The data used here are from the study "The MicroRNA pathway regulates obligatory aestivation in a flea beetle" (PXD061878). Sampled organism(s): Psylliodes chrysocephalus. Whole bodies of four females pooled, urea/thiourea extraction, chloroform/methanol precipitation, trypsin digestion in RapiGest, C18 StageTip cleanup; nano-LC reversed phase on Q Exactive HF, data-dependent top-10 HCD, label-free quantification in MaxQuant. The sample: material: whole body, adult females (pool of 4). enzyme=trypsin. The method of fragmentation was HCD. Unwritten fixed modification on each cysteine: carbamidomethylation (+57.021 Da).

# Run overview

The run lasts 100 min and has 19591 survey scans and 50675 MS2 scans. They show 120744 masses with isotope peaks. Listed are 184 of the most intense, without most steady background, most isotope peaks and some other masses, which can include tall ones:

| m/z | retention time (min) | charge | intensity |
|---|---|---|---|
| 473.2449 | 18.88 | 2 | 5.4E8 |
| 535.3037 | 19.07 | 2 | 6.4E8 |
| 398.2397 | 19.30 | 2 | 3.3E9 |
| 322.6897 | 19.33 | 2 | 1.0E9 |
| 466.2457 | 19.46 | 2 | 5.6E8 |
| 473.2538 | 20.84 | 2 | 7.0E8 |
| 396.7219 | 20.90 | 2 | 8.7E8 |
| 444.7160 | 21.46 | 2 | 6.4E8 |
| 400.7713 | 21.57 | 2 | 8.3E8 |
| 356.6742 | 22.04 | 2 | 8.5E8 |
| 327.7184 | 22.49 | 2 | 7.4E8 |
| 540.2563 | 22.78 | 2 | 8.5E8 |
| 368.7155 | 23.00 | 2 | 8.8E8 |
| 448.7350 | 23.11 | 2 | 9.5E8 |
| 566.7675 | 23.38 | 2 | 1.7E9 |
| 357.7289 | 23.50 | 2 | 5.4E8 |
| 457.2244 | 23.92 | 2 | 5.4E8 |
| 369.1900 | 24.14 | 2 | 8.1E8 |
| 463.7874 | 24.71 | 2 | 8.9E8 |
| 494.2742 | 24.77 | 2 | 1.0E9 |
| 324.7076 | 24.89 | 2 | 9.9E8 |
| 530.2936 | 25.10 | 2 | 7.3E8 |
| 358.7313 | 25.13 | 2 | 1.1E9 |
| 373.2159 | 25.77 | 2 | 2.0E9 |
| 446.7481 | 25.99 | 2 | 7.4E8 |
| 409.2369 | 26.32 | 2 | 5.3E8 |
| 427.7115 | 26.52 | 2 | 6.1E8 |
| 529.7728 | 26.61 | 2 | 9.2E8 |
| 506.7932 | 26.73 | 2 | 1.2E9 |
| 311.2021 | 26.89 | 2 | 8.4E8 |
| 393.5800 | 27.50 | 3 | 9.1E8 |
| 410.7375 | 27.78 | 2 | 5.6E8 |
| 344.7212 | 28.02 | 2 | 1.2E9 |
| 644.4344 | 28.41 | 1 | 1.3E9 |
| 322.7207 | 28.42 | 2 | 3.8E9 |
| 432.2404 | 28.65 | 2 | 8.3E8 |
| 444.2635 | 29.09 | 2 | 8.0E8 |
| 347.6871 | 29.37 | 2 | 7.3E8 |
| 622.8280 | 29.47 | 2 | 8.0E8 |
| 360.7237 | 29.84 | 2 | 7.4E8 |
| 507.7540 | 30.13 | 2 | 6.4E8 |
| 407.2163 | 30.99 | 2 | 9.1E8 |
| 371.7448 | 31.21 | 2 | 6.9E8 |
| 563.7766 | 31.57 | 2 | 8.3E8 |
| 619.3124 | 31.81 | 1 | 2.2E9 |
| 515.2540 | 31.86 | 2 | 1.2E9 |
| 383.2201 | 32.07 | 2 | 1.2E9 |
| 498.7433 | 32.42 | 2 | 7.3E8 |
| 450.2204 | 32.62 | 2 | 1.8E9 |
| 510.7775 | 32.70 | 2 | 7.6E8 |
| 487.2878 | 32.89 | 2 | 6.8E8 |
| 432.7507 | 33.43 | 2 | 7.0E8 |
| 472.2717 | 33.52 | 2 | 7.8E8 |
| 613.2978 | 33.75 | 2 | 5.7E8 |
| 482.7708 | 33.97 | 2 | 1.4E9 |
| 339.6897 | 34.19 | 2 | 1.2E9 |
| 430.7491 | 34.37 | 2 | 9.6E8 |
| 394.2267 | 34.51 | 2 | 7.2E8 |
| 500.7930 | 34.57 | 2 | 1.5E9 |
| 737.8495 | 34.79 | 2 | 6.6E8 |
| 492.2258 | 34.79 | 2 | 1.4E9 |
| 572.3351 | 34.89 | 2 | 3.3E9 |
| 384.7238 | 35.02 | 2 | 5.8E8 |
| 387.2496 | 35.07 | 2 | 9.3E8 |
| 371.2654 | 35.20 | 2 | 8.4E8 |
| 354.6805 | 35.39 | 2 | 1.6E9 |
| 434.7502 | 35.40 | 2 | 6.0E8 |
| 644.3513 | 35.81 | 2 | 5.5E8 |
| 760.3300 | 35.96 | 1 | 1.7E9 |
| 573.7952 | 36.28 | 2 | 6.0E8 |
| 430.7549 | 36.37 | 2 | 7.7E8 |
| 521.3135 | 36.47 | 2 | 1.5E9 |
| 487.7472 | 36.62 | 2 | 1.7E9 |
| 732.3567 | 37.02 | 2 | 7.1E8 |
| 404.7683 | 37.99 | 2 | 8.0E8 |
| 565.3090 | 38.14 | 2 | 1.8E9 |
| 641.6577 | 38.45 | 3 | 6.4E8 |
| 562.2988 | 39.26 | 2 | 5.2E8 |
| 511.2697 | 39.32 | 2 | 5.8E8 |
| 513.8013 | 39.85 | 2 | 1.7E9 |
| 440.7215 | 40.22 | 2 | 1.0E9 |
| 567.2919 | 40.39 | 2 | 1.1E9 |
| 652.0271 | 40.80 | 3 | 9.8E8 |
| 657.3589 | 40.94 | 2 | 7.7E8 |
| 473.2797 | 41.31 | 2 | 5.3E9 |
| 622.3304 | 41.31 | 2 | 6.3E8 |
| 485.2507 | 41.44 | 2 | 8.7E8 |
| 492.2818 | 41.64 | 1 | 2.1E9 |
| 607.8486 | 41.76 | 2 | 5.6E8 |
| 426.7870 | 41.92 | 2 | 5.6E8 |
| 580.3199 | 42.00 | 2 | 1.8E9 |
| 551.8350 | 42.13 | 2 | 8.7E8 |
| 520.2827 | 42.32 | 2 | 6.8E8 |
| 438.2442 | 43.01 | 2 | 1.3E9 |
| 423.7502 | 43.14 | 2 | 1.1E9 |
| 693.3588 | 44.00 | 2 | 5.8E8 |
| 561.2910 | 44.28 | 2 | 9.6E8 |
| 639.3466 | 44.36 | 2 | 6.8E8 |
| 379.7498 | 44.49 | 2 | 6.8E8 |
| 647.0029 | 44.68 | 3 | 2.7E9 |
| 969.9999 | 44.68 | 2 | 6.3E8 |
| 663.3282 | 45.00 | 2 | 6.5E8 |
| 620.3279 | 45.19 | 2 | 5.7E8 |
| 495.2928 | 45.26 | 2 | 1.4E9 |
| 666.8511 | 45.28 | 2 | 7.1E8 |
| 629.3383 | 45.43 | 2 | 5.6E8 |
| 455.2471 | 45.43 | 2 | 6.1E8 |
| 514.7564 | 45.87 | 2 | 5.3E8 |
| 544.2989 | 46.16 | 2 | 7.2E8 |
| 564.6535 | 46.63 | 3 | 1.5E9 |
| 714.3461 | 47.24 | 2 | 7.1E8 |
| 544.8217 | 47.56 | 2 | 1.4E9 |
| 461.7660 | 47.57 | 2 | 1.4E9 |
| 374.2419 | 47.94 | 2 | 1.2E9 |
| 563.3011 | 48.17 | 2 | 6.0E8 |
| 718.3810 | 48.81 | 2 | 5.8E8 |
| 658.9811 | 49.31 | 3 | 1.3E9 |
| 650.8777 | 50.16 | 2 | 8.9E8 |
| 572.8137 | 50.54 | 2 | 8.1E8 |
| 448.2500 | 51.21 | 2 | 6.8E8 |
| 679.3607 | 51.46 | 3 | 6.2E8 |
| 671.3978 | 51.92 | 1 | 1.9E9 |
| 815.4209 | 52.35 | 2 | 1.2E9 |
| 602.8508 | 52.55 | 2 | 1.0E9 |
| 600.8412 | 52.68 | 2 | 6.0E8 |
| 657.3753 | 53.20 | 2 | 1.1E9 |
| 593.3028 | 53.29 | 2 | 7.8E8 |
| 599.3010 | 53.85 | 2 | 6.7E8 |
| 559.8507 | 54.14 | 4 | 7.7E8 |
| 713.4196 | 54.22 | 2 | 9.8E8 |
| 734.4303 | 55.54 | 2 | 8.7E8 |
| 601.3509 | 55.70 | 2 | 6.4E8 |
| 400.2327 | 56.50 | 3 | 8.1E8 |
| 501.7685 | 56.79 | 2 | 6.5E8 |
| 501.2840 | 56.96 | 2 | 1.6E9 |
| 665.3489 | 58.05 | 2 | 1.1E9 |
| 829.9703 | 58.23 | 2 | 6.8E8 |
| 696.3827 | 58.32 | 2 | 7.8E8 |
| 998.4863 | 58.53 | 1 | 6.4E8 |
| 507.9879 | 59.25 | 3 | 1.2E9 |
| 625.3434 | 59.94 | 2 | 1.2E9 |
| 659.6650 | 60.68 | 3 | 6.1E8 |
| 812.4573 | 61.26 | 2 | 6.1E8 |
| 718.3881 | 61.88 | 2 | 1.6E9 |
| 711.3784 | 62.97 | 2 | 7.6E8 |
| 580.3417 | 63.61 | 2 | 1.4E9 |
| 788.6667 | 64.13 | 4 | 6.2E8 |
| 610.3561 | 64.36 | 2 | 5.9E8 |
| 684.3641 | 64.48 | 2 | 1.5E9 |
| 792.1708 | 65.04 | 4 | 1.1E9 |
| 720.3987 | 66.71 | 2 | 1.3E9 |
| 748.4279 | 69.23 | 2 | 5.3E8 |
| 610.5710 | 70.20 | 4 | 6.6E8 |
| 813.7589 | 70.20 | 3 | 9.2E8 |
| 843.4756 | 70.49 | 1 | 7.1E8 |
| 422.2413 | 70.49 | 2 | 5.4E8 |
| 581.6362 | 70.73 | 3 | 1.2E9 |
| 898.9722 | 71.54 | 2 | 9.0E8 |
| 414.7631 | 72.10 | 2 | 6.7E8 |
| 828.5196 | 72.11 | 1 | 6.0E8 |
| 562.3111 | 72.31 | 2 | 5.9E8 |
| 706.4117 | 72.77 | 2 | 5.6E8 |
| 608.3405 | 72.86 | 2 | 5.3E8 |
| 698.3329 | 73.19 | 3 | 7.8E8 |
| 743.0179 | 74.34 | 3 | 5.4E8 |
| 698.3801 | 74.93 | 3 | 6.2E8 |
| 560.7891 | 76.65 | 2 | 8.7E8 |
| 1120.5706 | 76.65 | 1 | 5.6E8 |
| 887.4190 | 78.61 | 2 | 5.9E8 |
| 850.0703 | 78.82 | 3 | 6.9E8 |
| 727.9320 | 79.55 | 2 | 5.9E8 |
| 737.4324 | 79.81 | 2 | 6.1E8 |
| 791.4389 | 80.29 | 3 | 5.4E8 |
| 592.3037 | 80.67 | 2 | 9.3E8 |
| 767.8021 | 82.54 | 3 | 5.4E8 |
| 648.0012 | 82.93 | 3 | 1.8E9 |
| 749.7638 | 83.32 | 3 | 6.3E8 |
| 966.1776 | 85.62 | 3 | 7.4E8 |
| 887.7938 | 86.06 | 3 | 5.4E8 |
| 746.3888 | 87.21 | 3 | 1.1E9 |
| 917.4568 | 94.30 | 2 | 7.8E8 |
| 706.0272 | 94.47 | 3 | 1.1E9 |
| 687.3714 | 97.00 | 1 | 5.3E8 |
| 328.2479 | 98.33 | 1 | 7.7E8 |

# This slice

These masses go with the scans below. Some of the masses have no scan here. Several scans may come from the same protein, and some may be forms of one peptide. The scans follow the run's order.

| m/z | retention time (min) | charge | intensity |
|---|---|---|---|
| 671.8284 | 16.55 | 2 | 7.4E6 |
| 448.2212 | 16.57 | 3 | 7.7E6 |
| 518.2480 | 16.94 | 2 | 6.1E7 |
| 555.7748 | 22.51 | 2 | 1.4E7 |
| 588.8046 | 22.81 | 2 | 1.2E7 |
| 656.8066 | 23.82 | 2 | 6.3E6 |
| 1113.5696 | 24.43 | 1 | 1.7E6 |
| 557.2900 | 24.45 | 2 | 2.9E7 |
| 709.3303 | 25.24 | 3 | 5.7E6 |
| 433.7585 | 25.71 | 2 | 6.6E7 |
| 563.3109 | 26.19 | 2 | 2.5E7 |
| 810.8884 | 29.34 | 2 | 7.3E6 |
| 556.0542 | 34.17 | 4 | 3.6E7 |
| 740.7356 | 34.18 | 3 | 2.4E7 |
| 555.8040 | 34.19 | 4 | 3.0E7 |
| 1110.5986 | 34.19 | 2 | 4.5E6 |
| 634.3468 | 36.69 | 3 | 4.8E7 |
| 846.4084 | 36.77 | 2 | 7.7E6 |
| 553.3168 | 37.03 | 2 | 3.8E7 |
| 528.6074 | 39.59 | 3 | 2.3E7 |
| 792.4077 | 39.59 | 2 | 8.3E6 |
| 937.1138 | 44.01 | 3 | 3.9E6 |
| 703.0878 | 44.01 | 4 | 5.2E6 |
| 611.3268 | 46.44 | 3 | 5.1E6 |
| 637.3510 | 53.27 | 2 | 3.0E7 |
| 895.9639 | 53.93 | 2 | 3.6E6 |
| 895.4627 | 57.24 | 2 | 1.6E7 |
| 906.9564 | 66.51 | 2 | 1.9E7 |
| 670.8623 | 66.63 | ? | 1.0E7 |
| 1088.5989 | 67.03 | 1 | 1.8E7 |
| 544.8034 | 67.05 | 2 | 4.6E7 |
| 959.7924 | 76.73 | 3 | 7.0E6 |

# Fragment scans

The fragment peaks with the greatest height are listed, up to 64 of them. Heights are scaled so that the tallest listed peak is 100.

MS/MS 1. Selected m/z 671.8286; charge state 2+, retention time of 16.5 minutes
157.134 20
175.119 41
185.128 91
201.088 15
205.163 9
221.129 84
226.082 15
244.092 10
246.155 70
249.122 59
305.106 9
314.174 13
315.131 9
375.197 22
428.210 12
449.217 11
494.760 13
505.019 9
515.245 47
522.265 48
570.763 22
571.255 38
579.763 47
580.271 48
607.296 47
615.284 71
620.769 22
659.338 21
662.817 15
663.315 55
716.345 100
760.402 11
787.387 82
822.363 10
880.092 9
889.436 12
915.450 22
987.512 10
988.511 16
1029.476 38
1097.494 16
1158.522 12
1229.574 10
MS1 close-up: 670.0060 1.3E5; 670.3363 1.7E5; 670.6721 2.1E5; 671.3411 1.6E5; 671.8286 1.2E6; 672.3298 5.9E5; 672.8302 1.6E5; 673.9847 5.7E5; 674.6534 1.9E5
Assignment: IAENQAGHFEAR - 0.99
Assigned peaks: y1 +R = 175.119; y2 +A = 246.155; y3 +E = 375.197; y4 +F = 522.265; y5 +H = 659.338; y6 +G = 716.345; y7 +A = 787.387; y8 +Q = 915.450; y9 +N = 1029.476; y9^2+ = 515.245; y10 +E = 1158.522; y10^2+ = 579.763; y11 +A = 1229.574; y11^2+ = 615.284; b2 +IA = 185.128; b3 +E = 314.174; b4 +N = 428.210; b10 = 1097.494; y8-H2O^2+ = 449.217; y10-H2O^2+ = 570.763; y10-NH3^2+ = 571.255; a2 = 157.134; precursor-H2O^2+ = 662.817; precursor-NH3^2+ = 663.315; internal AE = 201.088; internal EN-H2O = 226.082; internal EN = 244.092; internal AEN = 315.131

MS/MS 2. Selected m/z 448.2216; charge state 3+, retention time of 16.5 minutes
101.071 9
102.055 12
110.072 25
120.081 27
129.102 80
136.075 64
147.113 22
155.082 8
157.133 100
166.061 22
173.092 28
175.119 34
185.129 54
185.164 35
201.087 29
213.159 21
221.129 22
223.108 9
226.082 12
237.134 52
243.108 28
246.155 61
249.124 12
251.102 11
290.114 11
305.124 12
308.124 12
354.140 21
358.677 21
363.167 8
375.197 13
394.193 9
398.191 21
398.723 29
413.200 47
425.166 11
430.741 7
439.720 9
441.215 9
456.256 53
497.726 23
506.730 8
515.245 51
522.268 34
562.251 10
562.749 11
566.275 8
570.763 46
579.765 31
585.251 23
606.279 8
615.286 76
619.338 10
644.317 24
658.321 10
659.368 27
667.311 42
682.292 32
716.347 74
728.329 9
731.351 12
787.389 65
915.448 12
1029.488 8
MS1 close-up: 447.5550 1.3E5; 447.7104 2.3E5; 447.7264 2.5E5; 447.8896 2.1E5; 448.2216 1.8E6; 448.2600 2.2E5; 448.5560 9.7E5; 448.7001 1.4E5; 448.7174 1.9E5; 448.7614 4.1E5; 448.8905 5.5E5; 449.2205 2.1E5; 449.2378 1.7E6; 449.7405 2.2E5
Same neutral mass as scan 1, at another charge and at about the same time. Shared peaks include that scan's y4, y6, y7, y8, y9, y9^2+, y10^2+ and y11^2+.
Assignment: IAENQAGHFEAR - 0.99
Assigned peaks: y1 +R = 175.119; y2 +A = 246.155; y3 +E = 375.197; y4 +F = 522.268; y6 +GH = 716.347; y6^2+ = 358.677; y7 +A = 787.389; y7^2+ = 394.193; y8 +Q = 915.448; y9 +N = 1029.488; y9^2+ = 515.245; y10^2+ +E = 579.765; y11^2+ +A = 615.286; b2 +IA = 185.129; y9-NH3^2+ = 506.730; y10-H2O^2+ = 570.763; y11-H2O^2+ = 606.279; b7-NH3 = 667.311; a2 = 157.133; internal AE-CO = 173.092; internal AE = 201.087; internal NQ = 243.108; imm Q = 101.071; imm E = 102.055; imm H = 110.072; imm F = 120.081

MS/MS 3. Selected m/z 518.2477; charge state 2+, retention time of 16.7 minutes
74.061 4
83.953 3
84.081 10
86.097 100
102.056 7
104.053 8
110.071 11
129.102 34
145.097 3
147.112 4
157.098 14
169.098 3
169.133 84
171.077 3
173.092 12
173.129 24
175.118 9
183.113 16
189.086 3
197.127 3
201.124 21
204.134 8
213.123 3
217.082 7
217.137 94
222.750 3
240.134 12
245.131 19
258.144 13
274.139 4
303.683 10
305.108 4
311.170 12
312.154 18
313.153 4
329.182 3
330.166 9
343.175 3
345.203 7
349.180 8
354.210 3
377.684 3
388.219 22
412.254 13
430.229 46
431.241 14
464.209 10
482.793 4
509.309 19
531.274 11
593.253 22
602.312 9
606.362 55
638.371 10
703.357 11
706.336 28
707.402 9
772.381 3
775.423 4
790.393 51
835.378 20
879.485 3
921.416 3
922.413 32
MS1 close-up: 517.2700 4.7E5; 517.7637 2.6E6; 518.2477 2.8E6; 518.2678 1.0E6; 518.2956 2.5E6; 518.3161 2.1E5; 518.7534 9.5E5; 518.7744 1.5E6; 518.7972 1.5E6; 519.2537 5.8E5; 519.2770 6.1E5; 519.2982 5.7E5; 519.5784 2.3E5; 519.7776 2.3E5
Assignment: ISELEDSSR - 0.90
Assigned peaks: y1 +R = 175.118; y3 +SS = 349.180; y4 +D = 464.209; y5 +E = 593.253; y6 +L = 706.336; y7 +E = 835.378; y8 +S = 922.413; b2 +IS = 201.124; b3 +E = 330.166; b2-H2O = 183.113; b3-H2O = 312.154; a2 = 173.129; imm L/I = 86.097; imm E = 102.056
Likely interfering peptide: GVTATPPPPAK (2+), giving y1 = 147.112; b2 = 157.098; b3 = 258.144; b4 = 329.182; y4 = 412.254; b5 = 430.229; y5 = 509.309; y6 = 606.362

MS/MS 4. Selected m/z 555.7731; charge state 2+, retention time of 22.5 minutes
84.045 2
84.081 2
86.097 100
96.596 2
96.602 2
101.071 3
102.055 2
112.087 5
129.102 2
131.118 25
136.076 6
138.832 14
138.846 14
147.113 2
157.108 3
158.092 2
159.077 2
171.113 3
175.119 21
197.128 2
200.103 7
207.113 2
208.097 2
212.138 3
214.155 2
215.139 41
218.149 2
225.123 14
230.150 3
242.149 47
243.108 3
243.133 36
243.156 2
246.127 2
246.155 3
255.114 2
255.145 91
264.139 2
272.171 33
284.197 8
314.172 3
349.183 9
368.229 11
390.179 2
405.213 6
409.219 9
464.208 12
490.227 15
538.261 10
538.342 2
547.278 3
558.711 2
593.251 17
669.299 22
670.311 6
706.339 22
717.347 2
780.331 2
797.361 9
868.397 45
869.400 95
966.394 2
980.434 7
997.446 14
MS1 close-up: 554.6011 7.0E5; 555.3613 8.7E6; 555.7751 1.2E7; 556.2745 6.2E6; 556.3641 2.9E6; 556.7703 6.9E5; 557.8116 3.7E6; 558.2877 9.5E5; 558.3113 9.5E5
Assignment: IQYLEDSSR - 0.99
Assigned peaks: y1 +R = 175.119; y3 +SS = 349.183; y4 +D = 464.208; y5 +E = 593.251; y6 +L = 706.339; y7 +Y = 869.400; b2 +IQ = 242.149; b3 +Y = 405.213; y1-H2O = 157.108; y1-NH3 = 158.092; y8-NH3 = 980.434; y8-H2O^2+ = 490.227; b2-NH3 = 225.123; a2 = 214.155; internal LE-CO = 215.139; internal LE = 243.133; imm E-H2O = 84.045; imm L/I = 86.097; imm Q = 101.071; imm E = 102.055; imm R-NH3 = 112.087; imm Y = 136.076

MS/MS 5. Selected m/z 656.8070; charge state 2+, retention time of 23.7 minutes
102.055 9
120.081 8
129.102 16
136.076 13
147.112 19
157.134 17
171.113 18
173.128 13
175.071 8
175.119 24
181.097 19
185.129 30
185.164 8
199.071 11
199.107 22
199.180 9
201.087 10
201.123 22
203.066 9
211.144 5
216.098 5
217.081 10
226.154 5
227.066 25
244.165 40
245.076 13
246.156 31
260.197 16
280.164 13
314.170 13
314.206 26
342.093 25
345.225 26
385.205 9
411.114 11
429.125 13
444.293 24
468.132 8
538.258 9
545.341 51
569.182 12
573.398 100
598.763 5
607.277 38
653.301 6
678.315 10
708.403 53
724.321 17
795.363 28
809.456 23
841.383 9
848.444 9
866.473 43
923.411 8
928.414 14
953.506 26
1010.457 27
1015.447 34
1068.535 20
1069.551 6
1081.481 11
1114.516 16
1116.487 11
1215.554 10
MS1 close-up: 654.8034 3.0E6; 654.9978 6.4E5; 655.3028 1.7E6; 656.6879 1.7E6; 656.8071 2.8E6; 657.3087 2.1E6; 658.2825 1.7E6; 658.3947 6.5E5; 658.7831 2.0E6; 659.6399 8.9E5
Assignment: EDDSGTYTVVAR - 0.99
Assigned peaks: y1 +R = 175.119; y2 +A = 246.156; y3 +V = 345.225; y4 +V = 444.293; y5 +T = 545.341; y6 +Y = 708.403; y7 +T = 809.456; y8 +G = 866.473; y9 +S = 953.506; y10 +D = 1068.535; b2 +ED = 245.076; b2-H2O = 227.066; b3-H2O = 342.093; b4-H2O = 429.125; a1 = 102.055; a2 = 217.081; imm Y = 136.076

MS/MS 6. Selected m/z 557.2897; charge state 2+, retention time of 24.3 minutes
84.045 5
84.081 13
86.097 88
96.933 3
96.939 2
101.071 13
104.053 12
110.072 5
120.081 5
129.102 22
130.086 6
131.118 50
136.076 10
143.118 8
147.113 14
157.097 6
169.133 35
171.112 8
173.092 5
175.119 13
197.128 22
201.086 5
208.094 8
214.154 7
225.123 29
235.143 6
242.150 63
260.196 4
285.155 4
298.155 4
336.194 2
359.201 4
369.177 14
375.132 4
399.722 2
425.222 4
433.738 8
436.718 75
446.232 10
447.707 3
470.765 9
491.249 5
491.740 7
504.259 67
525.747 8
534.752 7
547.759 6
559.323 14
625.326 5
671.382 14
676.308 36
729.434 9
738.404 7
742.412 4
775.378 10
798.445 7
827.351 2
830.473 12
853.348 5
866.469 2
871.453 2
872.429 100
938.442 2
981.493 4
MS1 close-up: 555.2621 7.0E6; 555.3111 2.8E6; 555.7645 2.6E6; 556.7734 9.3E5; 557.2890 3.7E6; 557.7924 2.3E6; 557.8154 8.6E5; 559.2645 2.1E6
Assignment: LQPVGDPTMR - 0.98
Assigned peaks: y1 +R = 175.119; y4 +PTM = 504.259; y6 +GD = 676.308; y7 +V = 775.378; y8 +P = 872.429; y8^2+ = 436.718; b2 +LQ = 242.150; y9-H2O^2+ = 491.740; b2-NH3 = 225.123; a2 = 214.154; internal PV-CO = 169.133; internal PV = 197.128; internal PVGD = 369.177; imm Q-NH3 = 84.045; imm L/I = 86.097; imm Q = 101.071; imm M = 104.053
Likely interfering peptide: GVQTGIISPSR (2+), giving b2 = 157.097; b3 = 285.155; y3 = 359.201; y5 = 559.323; y8 = 830.473

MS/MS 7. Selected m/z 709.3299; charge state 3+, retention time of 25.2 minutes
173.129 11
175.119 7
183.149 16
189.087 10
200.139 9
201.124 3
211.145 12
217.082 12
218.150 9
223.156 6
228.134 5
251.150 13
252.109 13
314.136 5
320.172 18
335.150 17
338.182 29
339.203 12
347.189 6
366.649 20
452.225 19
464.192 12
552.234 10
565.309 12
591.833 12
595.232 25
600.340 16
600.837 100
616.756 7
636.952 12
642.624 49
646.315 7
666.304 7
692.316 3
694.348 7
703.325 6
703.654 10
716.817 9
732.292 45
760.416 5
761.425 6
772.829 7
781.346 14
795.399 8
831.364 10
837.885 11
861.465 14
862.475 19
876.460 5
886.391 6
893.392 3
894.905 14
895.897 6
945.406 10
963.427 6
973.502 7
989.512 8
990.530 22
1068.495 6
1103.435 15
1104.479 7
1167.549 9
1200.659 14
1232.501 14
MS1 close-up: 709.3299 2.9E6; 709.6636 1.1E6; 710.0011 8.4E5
Assignment: SLHNIETVEGTNVHMECR - 0.99
Assigned peaks: y1 +R = 175.119; y2 +C = 335.150; y3 +E = 464.192; y4 +M = 595.232; y5 +H = 732.292; y5^2+ = 366.649; y6 +V = 831.364; y7 +N = 945.406; y9^2+ +GT = 552.234; y10 +E = 1232.501; y10^2+ = 616.756; y11^2+ +V = 666.304; y12^2+ +T = 716.817; y13^2+ +E = 781.346; y14^2+ +I = 837.885; y15^2+ +N = 894.905; y16^2+ +H = 963.427; y16^3+ = 642.624; b2 +SL = 201.124; b3 +H = 338.182; b4 +N = 452.225; b5 +I = 565.309; b6 +E = 694.348; b7 +T = 795.399; y13-NH3^2+ = 772.829; y15-NH3^2+ = 886.391; b3-H2O = 320.172; b8-H2O = 876.460; a2 = 173.129; precursor-H2O^3+ = 703.325; precursor-NH3^3+ = 703.654; internal NI-CO = 200.139; internal LH-CO = 223.156; internal NI = 228.134; internal LH = 251.150; internal HN = 252.109

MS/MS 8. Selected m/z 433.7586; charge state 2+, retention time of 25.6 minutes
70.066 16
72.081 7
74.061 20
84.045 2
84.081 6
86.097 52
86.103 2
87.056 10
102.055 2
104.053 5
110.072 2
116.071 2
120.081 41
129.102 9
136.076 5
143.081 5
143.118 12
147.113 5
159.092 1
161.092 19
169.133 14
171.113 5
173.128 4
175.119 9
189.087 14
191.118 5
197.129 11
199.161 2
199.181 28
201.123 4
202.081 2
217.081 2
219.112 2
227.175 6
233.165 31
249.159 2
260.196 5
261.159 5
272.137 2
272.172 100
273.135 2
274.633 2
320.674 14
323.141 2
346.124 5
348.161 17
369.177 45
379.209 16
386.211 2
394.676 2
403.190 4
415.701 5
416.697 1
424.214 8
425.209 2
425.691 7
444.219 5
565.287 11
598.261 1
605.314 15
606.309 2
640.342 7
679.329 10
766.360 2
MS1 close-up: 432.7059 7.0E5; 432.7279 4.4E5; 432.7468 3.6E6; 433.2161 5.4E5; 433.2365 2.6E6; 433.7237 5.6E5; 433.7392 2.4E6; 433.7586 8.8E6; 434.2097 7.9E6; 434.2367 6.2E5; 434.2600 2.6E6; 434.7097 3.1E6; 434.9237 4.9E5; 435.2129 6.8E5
Assignment: LIPVGDPR - 0.25
Assigned peaks: y1 +R = 175.119; y2 +P = 272.172; y4 +GD = 444.219; y6 +PV = 640.342; y6^2+ = 320.674; b2 +LI = 227.175; a2 = 199.181; internal PVGD = 369.177; imm P = 70.066; imm V = 72.081; imm L/I = 86.097

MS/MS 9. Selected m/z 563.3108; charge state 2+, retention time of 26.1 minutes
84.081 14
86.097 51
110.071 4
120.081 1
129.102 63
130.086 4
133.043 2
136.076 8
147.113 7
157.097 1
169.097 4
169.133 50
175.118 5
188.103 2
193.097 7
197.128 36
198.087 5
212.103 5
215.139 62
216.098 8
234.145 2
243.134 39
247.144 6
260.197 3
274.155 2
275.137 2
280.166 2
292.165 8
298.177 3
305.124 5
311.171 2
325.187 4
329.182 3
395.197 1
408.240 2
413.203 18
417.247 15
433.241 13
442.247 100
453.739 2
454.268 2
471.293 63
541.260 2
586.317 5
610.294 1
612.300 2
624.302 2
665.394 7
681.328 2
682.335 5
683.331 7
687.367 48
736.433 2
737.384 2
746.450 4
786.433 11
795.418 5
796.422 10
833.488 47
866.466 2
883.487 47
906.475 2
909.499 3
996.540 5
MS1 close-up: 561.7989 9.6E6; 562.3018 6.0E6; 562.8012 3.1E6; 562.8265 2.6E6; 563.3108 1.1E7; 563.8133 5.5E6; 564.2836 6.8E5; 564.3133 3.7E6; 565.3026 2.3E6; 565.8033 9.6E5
Assignment: IEPVTDPNLK - 0.99
Assigned peaks: y1 +K = 147.113; y2 +L = 260.197; y4 +PN = 471.293; y5 +D = 586.317; y6 +T = 687.367; y7 +V = 786.433; y8 +P = 883.487; y8^2+ = 442.247; b2 +IE = 243.134; y1-H2O = 129.102; y1-NH3 = 130.086; y4-NH3 = 454.268; y8-NH3 = 866.466; y8-H2O^2+ = 433.241; a2 = 215.139; internal PV-CO = 169.133; internal PV = 197.128; internal PN = 212.103; internal PVT-H2O = 280.166; internal PVT = 298.177; internal PNL = 325.187; internal PVTD = 413.203; internal PVTDPN = 624.302; imm K-NH3 = 84.081; imm L/I = 86.097

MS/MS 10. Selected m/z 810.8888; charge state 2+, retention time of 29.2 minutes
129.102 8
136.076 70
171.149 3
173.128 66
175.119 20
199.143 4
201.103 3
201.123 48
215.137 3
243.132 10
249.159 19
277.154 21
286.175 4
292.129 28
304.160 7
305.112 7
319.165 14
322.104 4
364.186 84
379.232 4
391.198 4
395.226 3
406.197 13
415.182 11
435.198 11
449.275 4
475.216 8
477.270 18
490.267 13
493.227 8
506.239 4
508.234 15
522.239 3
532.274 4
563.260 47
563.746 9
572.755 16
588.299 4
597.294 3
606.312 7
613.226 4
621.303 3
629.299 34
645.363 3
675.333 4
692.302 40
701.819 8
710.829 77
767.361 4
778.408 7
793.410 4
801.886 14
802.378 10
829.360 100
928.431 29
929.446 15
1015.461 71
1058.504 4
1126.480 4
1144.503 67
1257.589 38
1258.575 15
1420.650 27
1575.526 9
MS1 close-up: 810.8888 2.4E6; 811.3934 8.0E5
Assignment: SIYLESVHEGAMER - 0.99
Assigned peaks: y1 +R = 175.119; y2 +E = 304.160; y3 +M = 435.198; y4 +A = 506.239; y5 +G = 563.260; y6 +E = 692.302; y7 +H = 829.360; y7^2+ = 415.182; y8 +V = 928.431; y9 +S = 1015.461; y9^2+ = 508.234; y10 +E = 1144.503; y10^2+ = 572.755; y11 +L = 1257.589; y11^2+ = 629.299; y12 +Y = 1420.650; y12^2+ = 710.829; b2 +SI = 201.123; b3 +Y = 364.186; b4 +L = 477.270; b5 +E = 606.312; b9 = 1058.504; y10-H2O^2+ = 563.746; y12-H2O^2+ = 701.819; b5-H2O = 588.299; b6-H2O = 675.333; a2 = 173.128; a4 = 449.275; precursor-H2O^2+ = 801.886; precursor-NH3^2+ = 802.378; internal LE-CO = 215.137; internal LE = 243.132; internal IY-CO = 249.159; internal IY = 277.154; internal YLE = 406.197; internal YLES = 493.227; imm Y = 136.076

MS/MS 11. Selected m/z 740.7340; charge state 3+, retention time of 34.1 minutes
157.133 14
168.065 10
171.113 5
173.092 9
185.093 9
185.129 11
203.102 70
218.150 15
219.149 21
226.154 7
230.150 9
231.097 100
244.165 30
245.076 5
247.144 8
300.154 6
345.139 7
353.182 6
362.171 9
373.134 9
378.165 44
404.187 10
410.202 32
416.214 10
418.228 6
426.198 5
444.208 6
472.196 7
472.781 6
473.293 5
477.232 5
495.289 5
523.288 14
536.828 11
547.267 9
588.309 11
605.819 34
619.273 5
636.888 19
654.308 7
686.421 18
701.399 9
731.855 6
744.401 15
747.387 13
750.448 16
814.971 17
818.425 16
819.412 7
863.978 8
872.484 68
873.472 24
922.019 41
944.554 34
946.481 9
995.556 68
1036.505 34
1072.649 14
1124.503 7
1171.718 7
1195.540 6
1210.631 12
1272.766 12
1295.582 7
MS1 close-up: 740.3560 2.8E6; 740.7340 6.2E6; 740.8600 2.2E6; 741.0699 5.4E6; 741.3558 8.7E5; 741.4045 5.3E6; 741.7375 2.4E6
Assignment: TEFVDEQVTVKPQFVTKPK - 0.99
Assigned peaks: y2 +PK = 244.165; y8 = 944.554; y8^2+ = 472.781; y9 +K = 1072.649; y9^2+ = 536.828; y10 +V = 1171.718; y11 +T = 1272.766; y11^2+ = 636.888; y12^2+ +V = 686.421; y13^2+ +Q = 750.448; y14^2+ +E = 814.971; y15^2+ +D = 872.484; y16^2+ +V = 922.019; y17^2+ +F = 995.556; b2 +TE = 231.097; b3 +F = 378.165; b4 +V = 477.232; y2-H2O = 226.154; y15-NH3^2+ = 863.978; a2 = 203.102; internal FV-CO = 219.149; internal TK = 230.150; internal DE = 245.076; internal FV = 247.144; internal FVD = 362.171; internal DEQ = 373.134; internal PQFVTK = 701.399
Likely interfering peptide: ATDGVYEGVAIGGDR (2+), giving b2 = 173.092; b4 = 345.139; y4 = 404.187; b5 = 444.208; y6 = 588.309; y8 = 744.401; y10 = 1036.505

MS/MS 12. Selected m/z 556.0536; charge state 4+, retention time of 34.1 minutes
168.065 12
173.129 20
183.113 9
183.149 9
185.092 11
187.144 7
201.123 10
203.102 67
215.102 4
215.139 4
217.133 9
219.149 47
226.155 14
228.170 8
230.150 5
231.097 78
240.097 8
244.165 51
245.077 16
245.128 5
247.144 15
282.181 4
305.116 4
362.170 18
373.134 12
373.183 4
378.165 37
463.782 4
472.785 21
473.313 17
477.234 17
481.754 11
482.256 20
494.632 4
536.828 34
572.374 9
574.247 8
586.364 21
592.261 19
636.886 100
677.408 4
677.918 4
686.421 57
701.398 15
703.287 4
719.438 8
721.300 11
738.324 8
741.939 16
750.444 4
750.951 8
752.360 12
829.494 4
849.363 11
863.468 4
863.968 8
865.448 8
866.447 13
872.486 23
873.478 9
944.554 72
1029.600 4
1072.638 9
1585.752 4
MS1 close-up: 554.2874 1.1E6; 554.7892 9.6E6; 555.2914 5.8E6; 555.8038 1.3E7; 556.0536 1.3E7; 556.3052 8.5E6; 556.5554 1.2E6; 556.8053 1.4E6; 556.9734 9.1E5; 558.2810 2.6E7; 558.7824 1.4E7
Assignment: TEFVDEQVTVKPQFVTKPK with an M+1 precursor - 0.99
Assigned peaks: y2 +PK = 244.165; y4 +TK = 473.313; y5 +V = 572.374; y6 +F = 719.438; y8 +PQ = 944.554; y8^2+ = 472.785; y9 +K = 1072.638; y9^2+ = 536.828; y10^2+ +V = 586.364; y11^2+ +T = 636.886; y12^2+ +V = 686.421; y13^2+ +Q = 750.444; y15^2+ +DE = 872.486; b2 +TE = 231.097; b3 +F = 378.165; b4 +V = 477.234; b5 +D = 592.261; b6 +E = 721.300; b7 +Q = 849.363; y2-H2O = 226.155; y7-H2O = 829.494; y8-H2O^2+ = 463.782; y12-H2O^2+ = 677.408; y13-NH3^2+ = 741.939; y15-H2O^2+ = 863.468; y15-NH3^2+ = 863.968; b5-H2O = 574.247; b6-H2O = 703.287; b15-H2O^2+ = 865.448; a2 = 203.102; internal VT-CO = 173.129; internal VT-H2O = 183.113; internal VT = 201.123; internal VD = 215.102; internal FV-CO = 219.149; internal VK = 228.170; internal TK = 230.150; internal DE = 245.077; internal FV = 247.144; internal FVD = 362.170; internal DEQ = 373.134; internal PQF = 373.183; internal PQFVTK = 701.398; y13^2+ 13C = 750.951

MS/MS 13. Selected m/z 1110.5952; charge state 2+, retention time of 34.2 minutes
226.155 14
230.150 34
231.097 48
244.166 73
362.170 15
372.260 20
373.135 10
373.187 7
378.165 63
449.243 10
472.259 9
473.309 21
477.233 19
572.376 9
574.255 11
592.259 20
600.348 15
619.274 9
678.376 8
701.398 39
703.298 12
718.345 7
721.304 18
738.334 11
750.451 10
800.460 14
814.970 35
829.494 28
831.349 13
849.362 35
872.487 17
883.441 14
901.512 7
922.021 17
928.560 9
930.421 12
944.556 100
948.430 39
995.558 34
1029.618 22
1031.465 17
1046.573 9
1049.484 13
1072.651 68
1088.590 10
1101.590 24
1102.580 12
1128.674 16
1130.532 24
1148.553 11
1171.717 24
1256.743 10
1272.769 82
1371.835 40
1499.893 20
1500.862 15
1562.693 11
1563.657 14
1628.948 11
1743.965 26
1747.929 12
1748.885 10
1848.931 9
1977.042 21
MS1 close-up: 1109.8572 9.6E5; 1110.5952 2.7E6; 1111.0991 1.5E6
The same neutral mass as scan 11, in a different charge state and at about the same time. The peaks in common include scan 11's y9, y10, y11, y13^2+, y14^2+, y15^2+, y16^2+ and y17^2+.
Assignment: TEFVDEQVTVKPQFVTKPK - 0.99
Assigned peaks: y2 +PK = 244.166; y3 +K = 372.260; y4 +T = 473.309; y5 +V = 572.376; y8 +PQF = 944.556; y9 +K = 1072.651; y10 +V = 1171.717; y11 +T = 1272.769; y12 +V = 1371.835; y13 +Q = 1499.893; y13^2+ = 750.451; y14 +E = 1628.948; y14^2+ = 814.970; y15 +D = 1743.965; y15^2+ = 872.487; y16^2+ +V = 922.021; y17^2+ +F = 995.558; b2 +TE = 231.097; b3 +F = 378.165; b4 +V = 477.233; b5 +D = 592.259; b6 +E = 721.304; b7 +Q = 849.362; b8 +V = 948.430; b9 +T = 1049.484; b10 +V = 1148.553; b16 = 1848.931; b17 +K = 1977.042; y2-H2O = 226.155; y7-H2O = 829.494; b5-H2O = 574.255; b6-H2O = 703.298; b7-H2O = 831.349; b8-H2O = 930.421; b9-H2O = 1031.465; b10-H2O = 1130.532; a4 = 449.243; precursor-H2O^2+ = 1101.590; internal TK = 230.150; internal FVD = 362.170; internal DEQ = 373.135; internal PQF = 373.187; internal PQFV = 472.259; internal PQFVTK = 701.398

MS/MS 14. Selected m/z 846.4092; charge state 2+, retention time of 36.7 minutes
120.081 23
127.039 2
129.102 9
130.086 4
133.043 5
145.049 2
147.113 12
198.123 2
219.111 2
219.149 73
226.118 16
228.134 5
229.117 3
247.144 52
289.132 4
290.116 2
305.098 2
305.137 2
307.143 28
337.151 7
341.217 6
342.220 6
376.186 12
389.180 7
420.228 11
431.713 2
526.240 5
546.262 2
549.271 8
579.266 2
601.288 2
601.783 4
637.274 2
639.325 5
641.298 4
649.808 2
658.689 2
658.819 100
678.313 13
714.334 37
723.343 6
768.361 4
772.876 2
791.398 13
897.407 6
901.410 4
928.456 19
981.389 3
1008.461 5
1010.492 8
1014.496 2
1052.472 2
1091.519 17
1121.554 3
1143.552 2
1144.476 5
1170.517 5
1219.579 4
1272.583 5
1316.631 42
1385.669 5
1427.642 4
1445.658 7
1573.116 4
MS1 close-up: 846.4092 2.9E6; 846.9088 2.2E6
Assignment: FVEPQYHIEELCK - 0.99
Assigned peaks: y1 +K = 147.113; y2 +C = 307.143; y3 +L = 420.228; y4 +E = 549.271; y5 +E = 678.313; y6 +I = 791.398; y7 +H = 928.456; y8 +Y = 1091.519; y8^2+ = 546.262; y9 +Q = 1219.579; y10 +P = 1316.631; y10^2+ = 658.819; y11^2+ +E = 723.343; y12^2+ +V = 772.876; b2 +FV = 247.144; b3 +E = 376.186; b8 = 1014.496; b9 +E = 1143.552; b10 +E = 1272.583; b11 +L = 1385.669; y1-H2O = 129.102; y1-NH3 = 130.086; y2-H2O = 289.132; y2-NH3 = 290.116; y9-NH3^2+ = 601.783; y10-H2O^2+ = 649.808; y11-H2O^2+ = 714.334; a2 = 219.149; internal PQ-CO = 198.123; internal PQ = 226.118; internal VE = 229.117; internal PQY = 389.180; internal PQYH = 526.240; internal PQYHI = 639.325; imm F = 120.081; imm C(cam) = 133.043

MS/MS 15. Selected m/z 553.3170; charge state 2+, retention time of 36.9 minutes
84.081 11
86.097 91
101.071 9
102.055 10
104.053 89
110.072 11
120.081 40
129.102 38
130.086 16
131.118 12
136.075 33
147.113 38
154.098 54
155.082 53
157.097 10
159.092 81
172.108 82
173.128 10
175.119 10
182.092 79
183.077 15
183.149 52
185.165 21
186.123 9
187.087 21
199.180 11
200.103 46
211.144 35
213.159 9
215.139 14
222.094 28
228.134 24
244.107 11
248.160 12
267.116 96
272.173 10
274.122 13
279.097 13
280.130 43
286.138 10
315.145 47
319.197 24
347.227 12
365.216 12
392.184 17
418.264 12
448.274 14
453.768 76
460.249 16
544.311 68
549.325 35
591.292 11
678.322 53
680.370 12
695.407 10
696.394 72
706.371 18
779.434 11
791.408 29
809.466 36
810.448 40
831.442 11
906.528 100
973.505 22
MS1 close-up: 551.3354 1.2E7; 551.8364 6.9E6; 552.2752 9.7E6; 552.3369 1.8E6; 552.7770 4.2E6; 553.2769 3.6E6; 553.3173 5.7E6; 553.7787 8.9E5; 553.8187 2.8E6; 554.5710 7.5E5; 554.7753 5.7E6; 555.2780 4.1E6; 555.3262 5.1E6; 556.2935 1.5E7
Assignment: QAPLFTTSLK - 0.99
Assigned peaks: y1 +K = 147.113; y3 +SL = 347.227; y4 +T = 448.274; y5 +T = 549.325; y6 +F = 696.394; y7 +L = 809.466; y8 +P = 906.528; y8^2+ = 453.768; b2 +QA = 200.103; y1-H2O = 129.102; y1-NH3 = 130.086; b2-H2O = 182.092; b2-NH3 = 183.077; b3-NH3 = 280.130; a1 = 101.071; a2 = 172.108; precursor-H2O^2+ = 544.311; internal PL-CO = 183.149; internal PL = 211.144; imm K-NH3 = 84.081; imm L/I = 86.097; imm F = 120.081

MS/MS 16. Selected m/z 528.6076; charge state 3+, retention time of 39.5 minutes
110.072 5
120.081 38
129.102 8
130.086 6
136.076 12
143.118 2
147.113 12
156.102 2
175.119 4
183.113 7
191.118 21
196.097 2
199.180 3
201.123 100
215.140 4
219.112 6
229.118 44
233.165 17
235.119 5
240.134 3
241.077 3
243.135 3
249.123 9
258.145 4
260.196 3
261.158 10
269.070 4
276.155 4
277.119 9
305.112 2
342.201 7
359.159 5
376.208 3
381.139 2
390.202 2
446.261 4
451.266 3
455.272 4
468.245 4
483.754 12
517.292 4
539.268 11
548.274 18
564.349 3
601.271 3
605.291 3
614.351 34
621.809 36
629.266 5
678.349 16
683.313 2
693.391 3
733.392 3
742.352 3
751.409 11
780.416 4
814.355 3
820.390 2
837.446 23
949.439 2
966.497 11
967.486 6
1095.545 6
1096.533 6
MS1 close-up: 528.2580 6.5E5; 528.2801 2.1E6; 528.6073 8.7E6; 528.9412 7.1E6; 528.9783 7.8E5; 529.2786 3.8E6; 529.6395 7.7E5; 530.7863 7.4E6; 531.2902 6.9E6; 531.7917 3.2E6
Assignment: DLLFESQHPAGLEK - 0.99
Assigned peaks: y1 +K = 147.113; y2 +E = 276.155; y4 +GL = 446.261; y6 +PA = 614.351; y7 +H = 751.409; y7^2+ = 376.208; y9 +SQ = 966.497; y9^2+ = 483.754; y10 +E = 1095.545; y10^2+ = 548.274; y11^2+ +F = 621.809; y12^2+ +L = 678.349; b2 +DL = 229.118; b3 +L = 342.201; y1-H2O = 129.102; y1-NH3 = 130.086; y2-H2O = 258.145; y7-H2O = 733.392; y10-H2O^2+ = 539.268; a2 = 201.123; internal LE-CO = 215.140; internal LF-CO = 233.165; internal HP = 235.119; internal LE = 243.135; internal FE-CO = 249.123; internal LF = 261.158; internal FE = 277.119; internal LFE = 390.202; internal PAGLE = 468.245; imm H = 110.072; imm F = 120.081
Likely interfering peptide: AFGSEILYR (2+), giving y1 = 175.119; b2 = 219.112; y3 = 451.266; y4 = 564.349; b6 = 605.291; y5 = 693.391; y7 = 837.446

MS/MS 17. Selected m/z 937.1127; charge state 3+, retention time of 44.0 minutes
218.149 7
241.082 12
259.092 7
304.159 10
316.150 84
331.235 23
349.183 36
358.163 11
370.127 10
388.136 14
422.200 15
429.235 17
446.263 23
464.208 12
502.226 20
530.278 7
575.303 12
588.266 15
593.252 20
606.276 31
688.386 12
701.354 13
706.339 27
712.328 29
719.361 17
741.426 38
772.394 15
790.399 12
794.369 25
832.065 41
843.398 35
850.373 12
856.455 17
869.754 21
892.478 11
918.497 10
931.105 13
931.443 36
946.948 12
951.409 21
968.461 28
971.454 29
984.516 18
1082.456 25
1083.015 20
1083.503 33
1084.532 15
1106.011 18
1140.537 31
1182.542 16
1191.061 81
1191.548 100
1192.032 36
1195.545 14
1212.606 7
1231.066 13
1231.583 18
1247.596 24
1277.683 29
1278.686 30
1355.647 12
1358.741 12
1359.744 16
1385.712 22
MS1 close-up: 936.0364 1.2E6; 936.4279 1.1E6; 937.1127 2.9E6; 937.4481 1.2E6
Assignment: SDIITDTQHEQSLEQIQHLEDSSR - 0.99
Assigned peaks: y3 +SSR = 349.183; y4 +D = 464.208; y5 +E = 593.252; y6 +L = 706.339; y7 +H = 843.398; y7^2+ = 422.200; y8 +Q = 971.454; y9 +I = 1084.532; y10 +Q = 1212.606; y16^2+ = 968.461; y18^2+ +TQ = 1083.015; y20^2+ +TD = 1191.061; y21^2+ +I = 1247.596; y21^3+ = 832.065; y22^3+ +I = 869.754; b3 +SDI = 316.150; b4 +I = 429.235; b5 +T = 530.278; b10 = 1140.537; b21^2+ = 1231.066; y12-NH3^2+ = 719.361; y20-NH3^2+ = 1182.542; precursor-H2O^3+ = 931.105; precursor-NH3^3+ = 931.443; internal LED = 358.163

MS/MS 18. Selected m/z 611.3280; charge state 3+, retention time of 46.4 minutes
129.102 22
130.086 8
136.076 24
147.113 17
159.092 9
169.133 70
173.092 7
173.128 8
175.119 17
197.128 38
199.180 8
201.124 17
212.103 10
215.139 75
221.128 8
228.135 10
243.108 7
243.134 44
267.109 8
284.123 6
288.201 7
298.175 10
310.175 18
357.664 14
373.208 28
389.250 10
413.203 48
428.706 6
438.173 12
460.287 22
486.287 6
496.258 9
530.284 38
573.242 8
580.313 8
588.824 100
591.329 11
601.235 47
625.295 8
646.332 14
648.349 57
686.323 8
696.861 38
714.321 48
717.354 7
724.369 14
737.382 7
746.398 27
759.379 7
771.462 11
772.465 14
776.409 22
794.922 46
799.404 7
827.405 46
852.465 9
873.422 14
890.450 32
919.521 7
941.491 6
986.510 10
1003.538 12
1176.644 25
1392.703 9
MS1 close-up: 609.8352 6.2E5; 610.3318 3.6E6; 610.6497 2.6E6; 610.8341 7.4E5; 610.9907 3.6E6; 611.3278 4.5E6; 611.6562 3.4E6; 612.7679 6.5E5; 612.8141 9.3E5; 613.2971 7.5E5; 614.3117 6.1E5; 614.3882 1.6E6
Assignment: IEPVTDPNLKVEWYK with an M+1 precursor - 0.99
Assigned peaks: y1 +K = 147.113; y2 +Y = 310.175; y3 +W = 496.258; y4 +E = 625.295; y5 +V = 724.369; y6 +K = 852.465; y9 +PNL = 1176.644; y9^2+ = 588.824; y10^2+ +D = 646.332; y11 +T = 1392.703; y11^2+ = 696.861; y12^2+ +V = 746.398; y13^2+ +P = 794.922; y13^3+ = 530.284; b2 +IE = 243.134; y1-H2O = 129.102; y1-NH3 = 130.086; y9-NH3^2+ = 580.313; y12-H2O^2+ = 737.382; a2 = 215.139; internal PVT = 298.175; internal PVTD = 413.203; imm Y = 136.076; imm W = 159.092

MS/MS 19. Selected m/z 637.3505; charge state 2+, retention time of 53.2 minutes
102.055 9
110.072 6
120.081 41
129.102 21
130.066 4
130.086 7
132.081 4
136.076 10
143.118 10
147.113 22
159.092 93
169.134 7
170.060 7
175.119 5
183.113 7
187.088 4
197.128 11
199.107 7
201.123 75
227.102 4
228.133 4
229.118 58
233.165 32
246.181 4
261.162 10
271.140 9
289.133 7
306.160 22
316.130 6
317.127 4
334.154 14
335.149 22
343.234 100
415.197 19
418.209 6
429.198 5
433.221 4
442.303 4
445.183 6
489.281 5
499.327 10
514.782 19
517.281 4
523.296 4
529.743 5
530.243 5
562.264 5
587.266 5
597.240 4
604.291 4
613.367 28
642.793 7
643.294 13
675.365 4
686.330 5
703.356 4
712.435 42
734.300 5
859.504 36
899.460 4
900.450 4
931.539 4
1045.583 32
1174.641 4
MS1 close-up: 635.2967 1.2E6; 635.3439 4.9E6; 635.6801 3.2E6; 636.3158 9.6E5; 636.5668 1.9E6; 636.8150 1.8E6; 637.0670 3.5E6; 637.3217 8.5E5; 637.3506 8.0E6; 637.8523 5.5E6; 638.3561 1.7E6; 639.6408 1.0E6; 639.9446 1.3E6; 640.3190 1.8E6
Assignment: VEWFVNGVPVK - 0.99
Assigned peaks: y1 +K = 147.113; y2 +V = 246.181; y3 +P = 343.234; y4 +V = 442.303; y5 +G = 499.327; y6 +N = 613.367; y7 +V = 712.435; y8 +F = 859.504; y9 +W = 1045.583; y9^2+ = 523.296; b2 +VE = 229.118; b3 +W = 415.197; b4 +F = 562.264; y1-H2O = 129.102; y1-NH3 = 130.086; y9-NH3^2+ = 514.782; a2 = 201.123; internal VP-CO = 169.134; internal VP = 197.128; internal VNG = 271.140; internal WF-CO = 306.160; internal EW = 316.130; internal WF = 334.154; internal FVNG = 418.209; internal WFV = 433.221; imm E = 102.055; imm F = 120.081; imm W = 159.092

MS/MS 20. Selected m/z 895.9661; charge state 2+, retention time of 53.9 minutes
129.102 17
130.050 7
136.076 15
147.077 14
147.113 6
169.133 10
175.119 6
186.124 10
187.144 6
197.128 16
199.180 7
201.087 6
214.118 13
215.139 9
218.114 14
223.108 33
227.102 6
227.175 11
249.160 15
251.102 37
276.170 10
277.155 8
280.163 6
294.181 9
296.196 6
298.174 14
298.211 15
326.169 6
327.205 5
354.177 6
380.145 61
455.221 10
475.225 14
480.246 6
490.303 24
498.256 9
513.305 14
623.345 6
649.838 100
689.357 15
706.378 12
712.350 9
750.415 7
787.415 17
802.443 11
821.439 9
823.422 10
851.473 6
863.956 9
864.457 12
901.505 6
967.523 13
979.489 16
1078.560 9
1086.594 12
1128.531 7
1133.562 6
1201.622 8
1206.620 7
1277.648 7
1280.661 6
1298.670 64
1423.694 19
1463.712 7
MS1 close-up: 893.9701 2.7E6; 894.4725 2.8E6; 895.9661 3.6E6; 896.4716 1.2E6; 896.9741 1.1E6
Assignment: NVLGEAQVSASMVVETR with an M+1 precursor - 0.85
Assigned peaks: y1 +R = 175.119; y2 +T = 276.170; y9 = 979.489; y10 +V = 1078.560; y11 +Q = 1206.620; y12 +A = 1277.648; y14 +GE = 1463.712; b2 +NV = 214.118; b3 +L = 327.205; b7 = 712.350; a2 = 186.124

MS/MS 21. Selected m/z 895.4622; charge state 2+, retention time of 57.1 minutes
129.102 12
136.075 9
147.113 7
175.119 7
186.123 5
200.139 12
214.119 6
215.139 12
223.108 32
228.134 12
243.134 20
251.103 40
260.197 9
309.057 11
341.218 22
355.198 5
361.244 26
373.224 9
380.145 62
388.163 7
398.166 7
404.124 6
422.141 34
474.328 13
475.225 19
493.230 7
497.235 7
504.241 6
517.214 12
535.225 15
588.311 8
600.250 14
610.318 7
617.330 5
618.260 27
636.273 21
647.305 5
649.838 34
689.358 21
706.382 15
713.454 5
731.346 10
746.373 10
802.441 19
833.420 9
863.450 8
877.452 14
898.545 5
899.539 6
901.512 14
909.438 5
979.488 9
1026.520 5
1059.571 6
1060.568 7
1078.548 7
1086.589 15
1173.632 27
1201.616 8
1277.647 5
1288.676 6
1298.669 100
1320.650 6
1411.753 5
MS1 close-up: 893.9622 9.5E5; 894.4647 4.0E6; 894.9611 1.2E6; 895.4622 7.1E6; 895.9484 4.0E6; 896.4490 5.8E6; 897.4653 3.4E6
Assignment: NVLGEAQVSASMVVETR - 0.60
Assigned peaks: y1 +R = 175.119; y9 = 979.488; y10 +V = 1078.548; y12 +AQ = 1277.647; b2 +NV = 214.119; a2 = 186.123

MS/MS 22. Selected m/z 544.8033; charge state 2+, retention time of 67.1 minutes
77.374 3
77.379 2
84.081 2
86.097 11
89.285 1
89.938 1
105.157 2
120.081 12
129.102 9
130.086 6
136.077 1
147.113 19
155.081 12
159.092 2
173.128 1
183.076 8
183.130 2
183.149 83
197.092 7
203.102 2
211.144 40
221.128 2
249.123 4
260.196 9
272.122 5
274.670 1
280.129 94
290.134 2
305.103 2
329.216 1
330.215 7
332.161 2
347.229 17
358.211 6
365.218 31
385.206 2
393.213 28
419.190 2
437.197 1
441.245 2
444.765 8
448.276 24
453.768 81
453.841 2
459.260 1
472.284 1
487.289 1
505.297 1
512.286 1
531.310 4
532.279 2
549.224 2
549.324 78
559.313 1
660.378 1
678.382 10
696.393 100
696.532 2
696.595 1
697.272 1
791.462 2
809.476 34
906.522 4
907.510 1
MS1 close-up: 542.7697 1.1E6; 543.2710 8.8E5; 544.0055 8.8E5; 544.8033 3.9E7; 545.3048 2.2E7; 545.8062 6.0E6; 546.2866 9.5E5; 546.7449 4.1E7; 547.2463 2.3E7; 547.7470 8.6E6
Compared with scan 15, the neutral mass is about 17.03 Da lighter. The peaks in common include scan 15's y1, y3, y4, y5, y6, y7, y8 and y8^2+. Shifted by that mass: that scan's b2 to 183.076.
Assignment: (-17.03)-QAPLFTTSLK - 0.99
Assigned peaks: y1 +K = 147.113; y2 +L = 260.196; y3 +S = 347.229; y4 +T = 448.276; y5 +T = 549.324; y6 +F = 696.393; y7 +L = 809.476; y8 +P = 906.522; y8^2+ = 453.768; b2 +(-17.03)-QA = 183.076; b3 +P = 280.129; b4 +L = 393.213; y1-H2O = 129.102; y1-NH3 = 130.086; y3-H2O = 329.216; y5-H2O = 531.310; y6-H2O = 678.382; y7-H2O = 791.462; y8-H2O^2+ = 444.765; a2 = 155.081; a4 = 365.218; internal PL-CO = 183.149; internal TT = 203.102; internal PL = 211.144; internal FT-CO = 221.128; internal FT = 249.123; internal TTS-H2O = 272.122; internal TTS = 290.134; internal PLF = 358.211; internal PLFT = 459.260; imm K-NH3 = 84.081; imm L/I = 86.097; imm F = 120.081

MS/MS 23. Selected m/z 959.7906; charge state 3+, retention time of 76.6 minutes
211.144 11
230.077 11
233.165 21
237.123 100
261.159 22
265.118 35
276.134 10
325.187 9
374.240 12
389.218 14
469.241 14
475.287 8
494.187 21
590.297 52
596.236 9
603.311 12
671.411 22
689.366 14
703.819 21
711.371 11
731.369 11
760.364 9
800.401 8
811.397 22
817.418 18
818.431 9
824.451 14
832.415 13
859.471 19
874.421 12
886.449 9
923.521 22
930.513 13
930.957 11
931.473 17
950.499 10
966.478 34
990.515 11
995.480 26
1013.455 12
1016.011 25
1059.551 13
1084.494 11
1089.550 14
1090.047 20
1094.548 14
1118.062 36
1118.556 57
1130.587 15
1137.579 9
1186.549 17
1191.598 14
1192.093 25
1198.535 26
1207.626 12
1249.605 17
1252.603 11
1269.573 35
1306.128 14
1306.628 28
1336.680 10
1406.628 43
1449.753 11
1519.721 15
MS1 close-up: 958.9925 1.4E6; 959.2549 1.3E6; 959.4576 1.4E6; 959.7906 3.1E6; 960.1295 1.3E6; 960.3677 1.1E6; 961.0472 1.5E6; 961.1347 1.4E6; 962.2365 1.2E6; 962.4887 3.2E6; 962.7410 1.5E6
Assignment: TYNDFGFVALDIIHANASDSGEYTVR with an M+2 precursor - 0.99
Assigned peaks: y7 = 811.397; y9 +SD = 1013.455; y10 +A = 1084.494; y11 +N = 1198.535; y12 +A = 1269.573; y13 +H = 1406.628; y13^2+ = 703.819; y14 +I = 1519.721; y14^2+ = 760.364; y16^2+ +DI = 874.421; y17^2+ +L = 930.957; y18^2+ +A = 966.478; y19^2+ +V = 1016.011; y20^2+ +F = 1089.550; y21^2+ +G = 1118.062; y22^2+ +F = 1191.598; y24^2+ +ND = 1306.128; b2 +TY = 265.118; b4 +ND = 494.187; a2 = 237.123; internal ND = 230.077; y20^2+ 13C = 1090.047; y21^2+ 13C = 1118.556; y22^2+ 13C = 1192.093; y24^2+ 13C = 1306.628

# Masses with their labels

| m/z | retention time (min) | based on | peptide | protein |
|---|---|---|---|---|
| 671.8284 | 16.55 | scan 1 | IAENQAGHFEAR | Titin (A0A9P0D1M7) |
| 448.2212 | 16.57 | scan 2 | IAENQAGHFEAR | Titin (A0A9P0D1M7) |
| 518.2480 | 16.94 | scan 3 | ISELEDSSR | Titin (A0A9P0D1M7) |
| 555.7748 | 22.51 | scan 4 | IQYLEDSSR | Titin (A0A9P0D1M7) |
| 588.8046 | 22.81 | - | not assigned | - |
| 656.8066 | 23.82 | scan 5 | EDDSGTYTVVAR | Titin (A0A9P0D1M7) |
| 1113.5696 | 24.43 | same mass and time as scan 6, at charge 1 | LQPVGDPTMR | Titin (A0A9P0D1M7) |
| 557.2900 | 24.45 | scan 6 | LQPVGDPTMR | Titin (A0A9P0D1M7) |
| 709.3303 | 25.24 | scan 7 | SLHNIETVEGTNVHMECR | Titin (A0A9P0D1M7) |
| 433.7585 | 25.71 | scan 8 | LIPVGDPR (only a guess) | Titin (A0A9P0D1M7), if the peptide is right |
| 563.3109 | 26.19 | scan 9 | IEPVTDPNLK | Titin (A0A9P0D1M7) |
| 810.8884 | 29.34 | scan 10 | SIYLESVHEGAMER | Titin (A0A9P0D1M7) |
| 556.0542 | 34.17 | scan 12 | TEFVDEQVTVKPQFVTKPK with an M+1 precursor | Titin (A0A9P0D1M7) |
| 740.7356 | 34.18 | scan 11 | TEFVDEQVTVKPQFVTKPK | Titin (A0A9P0D1M7) |
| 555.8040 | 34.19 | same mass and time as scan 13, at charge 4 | TEFVDEQVTVKPQFVTKPK | Titin (A0A9P0D1M7) |
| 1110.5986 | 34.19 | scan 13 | TEFVDEQVTVKPQFVTKPK | Titin (A0A9P0D1M7) |
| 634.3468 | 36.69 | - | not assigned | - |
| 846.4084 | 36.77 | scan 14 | FVEPQYHIEELCK | Titin (A0A9P0D1M7) |
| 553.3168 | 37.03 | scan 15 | QAPLFTTSLK | Titin (A0A9P0D1M7) |
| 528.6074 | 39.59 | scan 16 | DLLFESQHPAGLEK | Titin (A0A9P0D1M7) |
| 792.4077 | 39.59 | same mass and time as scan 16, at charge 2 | DLLFESQHPAGLEK | Titin (A0A9P0D1M7) |
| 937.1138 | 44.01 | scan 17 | SDIITDTQHEQSLEQIQHLEDSSR | Titin (A0A9P0D1M7) |
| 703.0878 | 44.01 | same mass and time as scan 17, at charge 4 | SDIITDTQHEQSLEQIQHLEDSSR | Titin (A0A9P0D1M7) |
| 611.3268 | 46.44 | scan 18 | IEPVTDPNLKVEWYK with an M+1 precursor | Titin (A0A9P0D1M7) |
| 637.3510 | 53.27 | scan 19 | VEWFVNGVPVK | Titin (A0A9P0D1M7) |
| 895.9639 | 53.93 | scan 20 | NVLGEAQVSASMVVETR with an M+1 precursor | Titin (A0A9P0D1M7) |
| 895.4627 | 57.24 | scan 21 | NVLGEAQVSASMVVETR (uncertain) | Titin (A0A9P0D1M7), if the peptide is right |
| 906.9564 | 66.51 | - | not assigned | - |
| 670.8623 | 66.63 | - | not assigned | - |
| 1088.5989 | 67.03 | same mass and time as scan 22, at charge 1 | (-17.03)-QAPLFTTSLK | Titin (A0A9P0D1M7) |
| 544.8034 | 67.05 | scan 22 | (-17.03)-QAPLFTTSLK | Titin (A0A9P0D1M7) |
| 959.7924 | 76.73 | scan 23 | TYNDFGFVALDIIHANASDSGEYTVR with an M+2 precursor | Titin (A0A9P0D1M7) |

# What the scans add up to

- Scans 1, 2, 3, 4, 5, 6, 7, 9, 10, 11, 12, 13, 14, 15, 16, 17, 18, 19, 20, 22 and 23: 17 peptides of Titin (PSYICH_LOCUS13344, A0A9P0D1M7). These scans cover residues 1070-1098, 1122-1134, 1188-1213, 1233-1256, 1276-1314, 1367-1389, 1393-1411, 1428-1442, 1536-1545, 1634-1656 and 1682-1693 of its 4818 residues. Scans 8 and 21 may belong here too.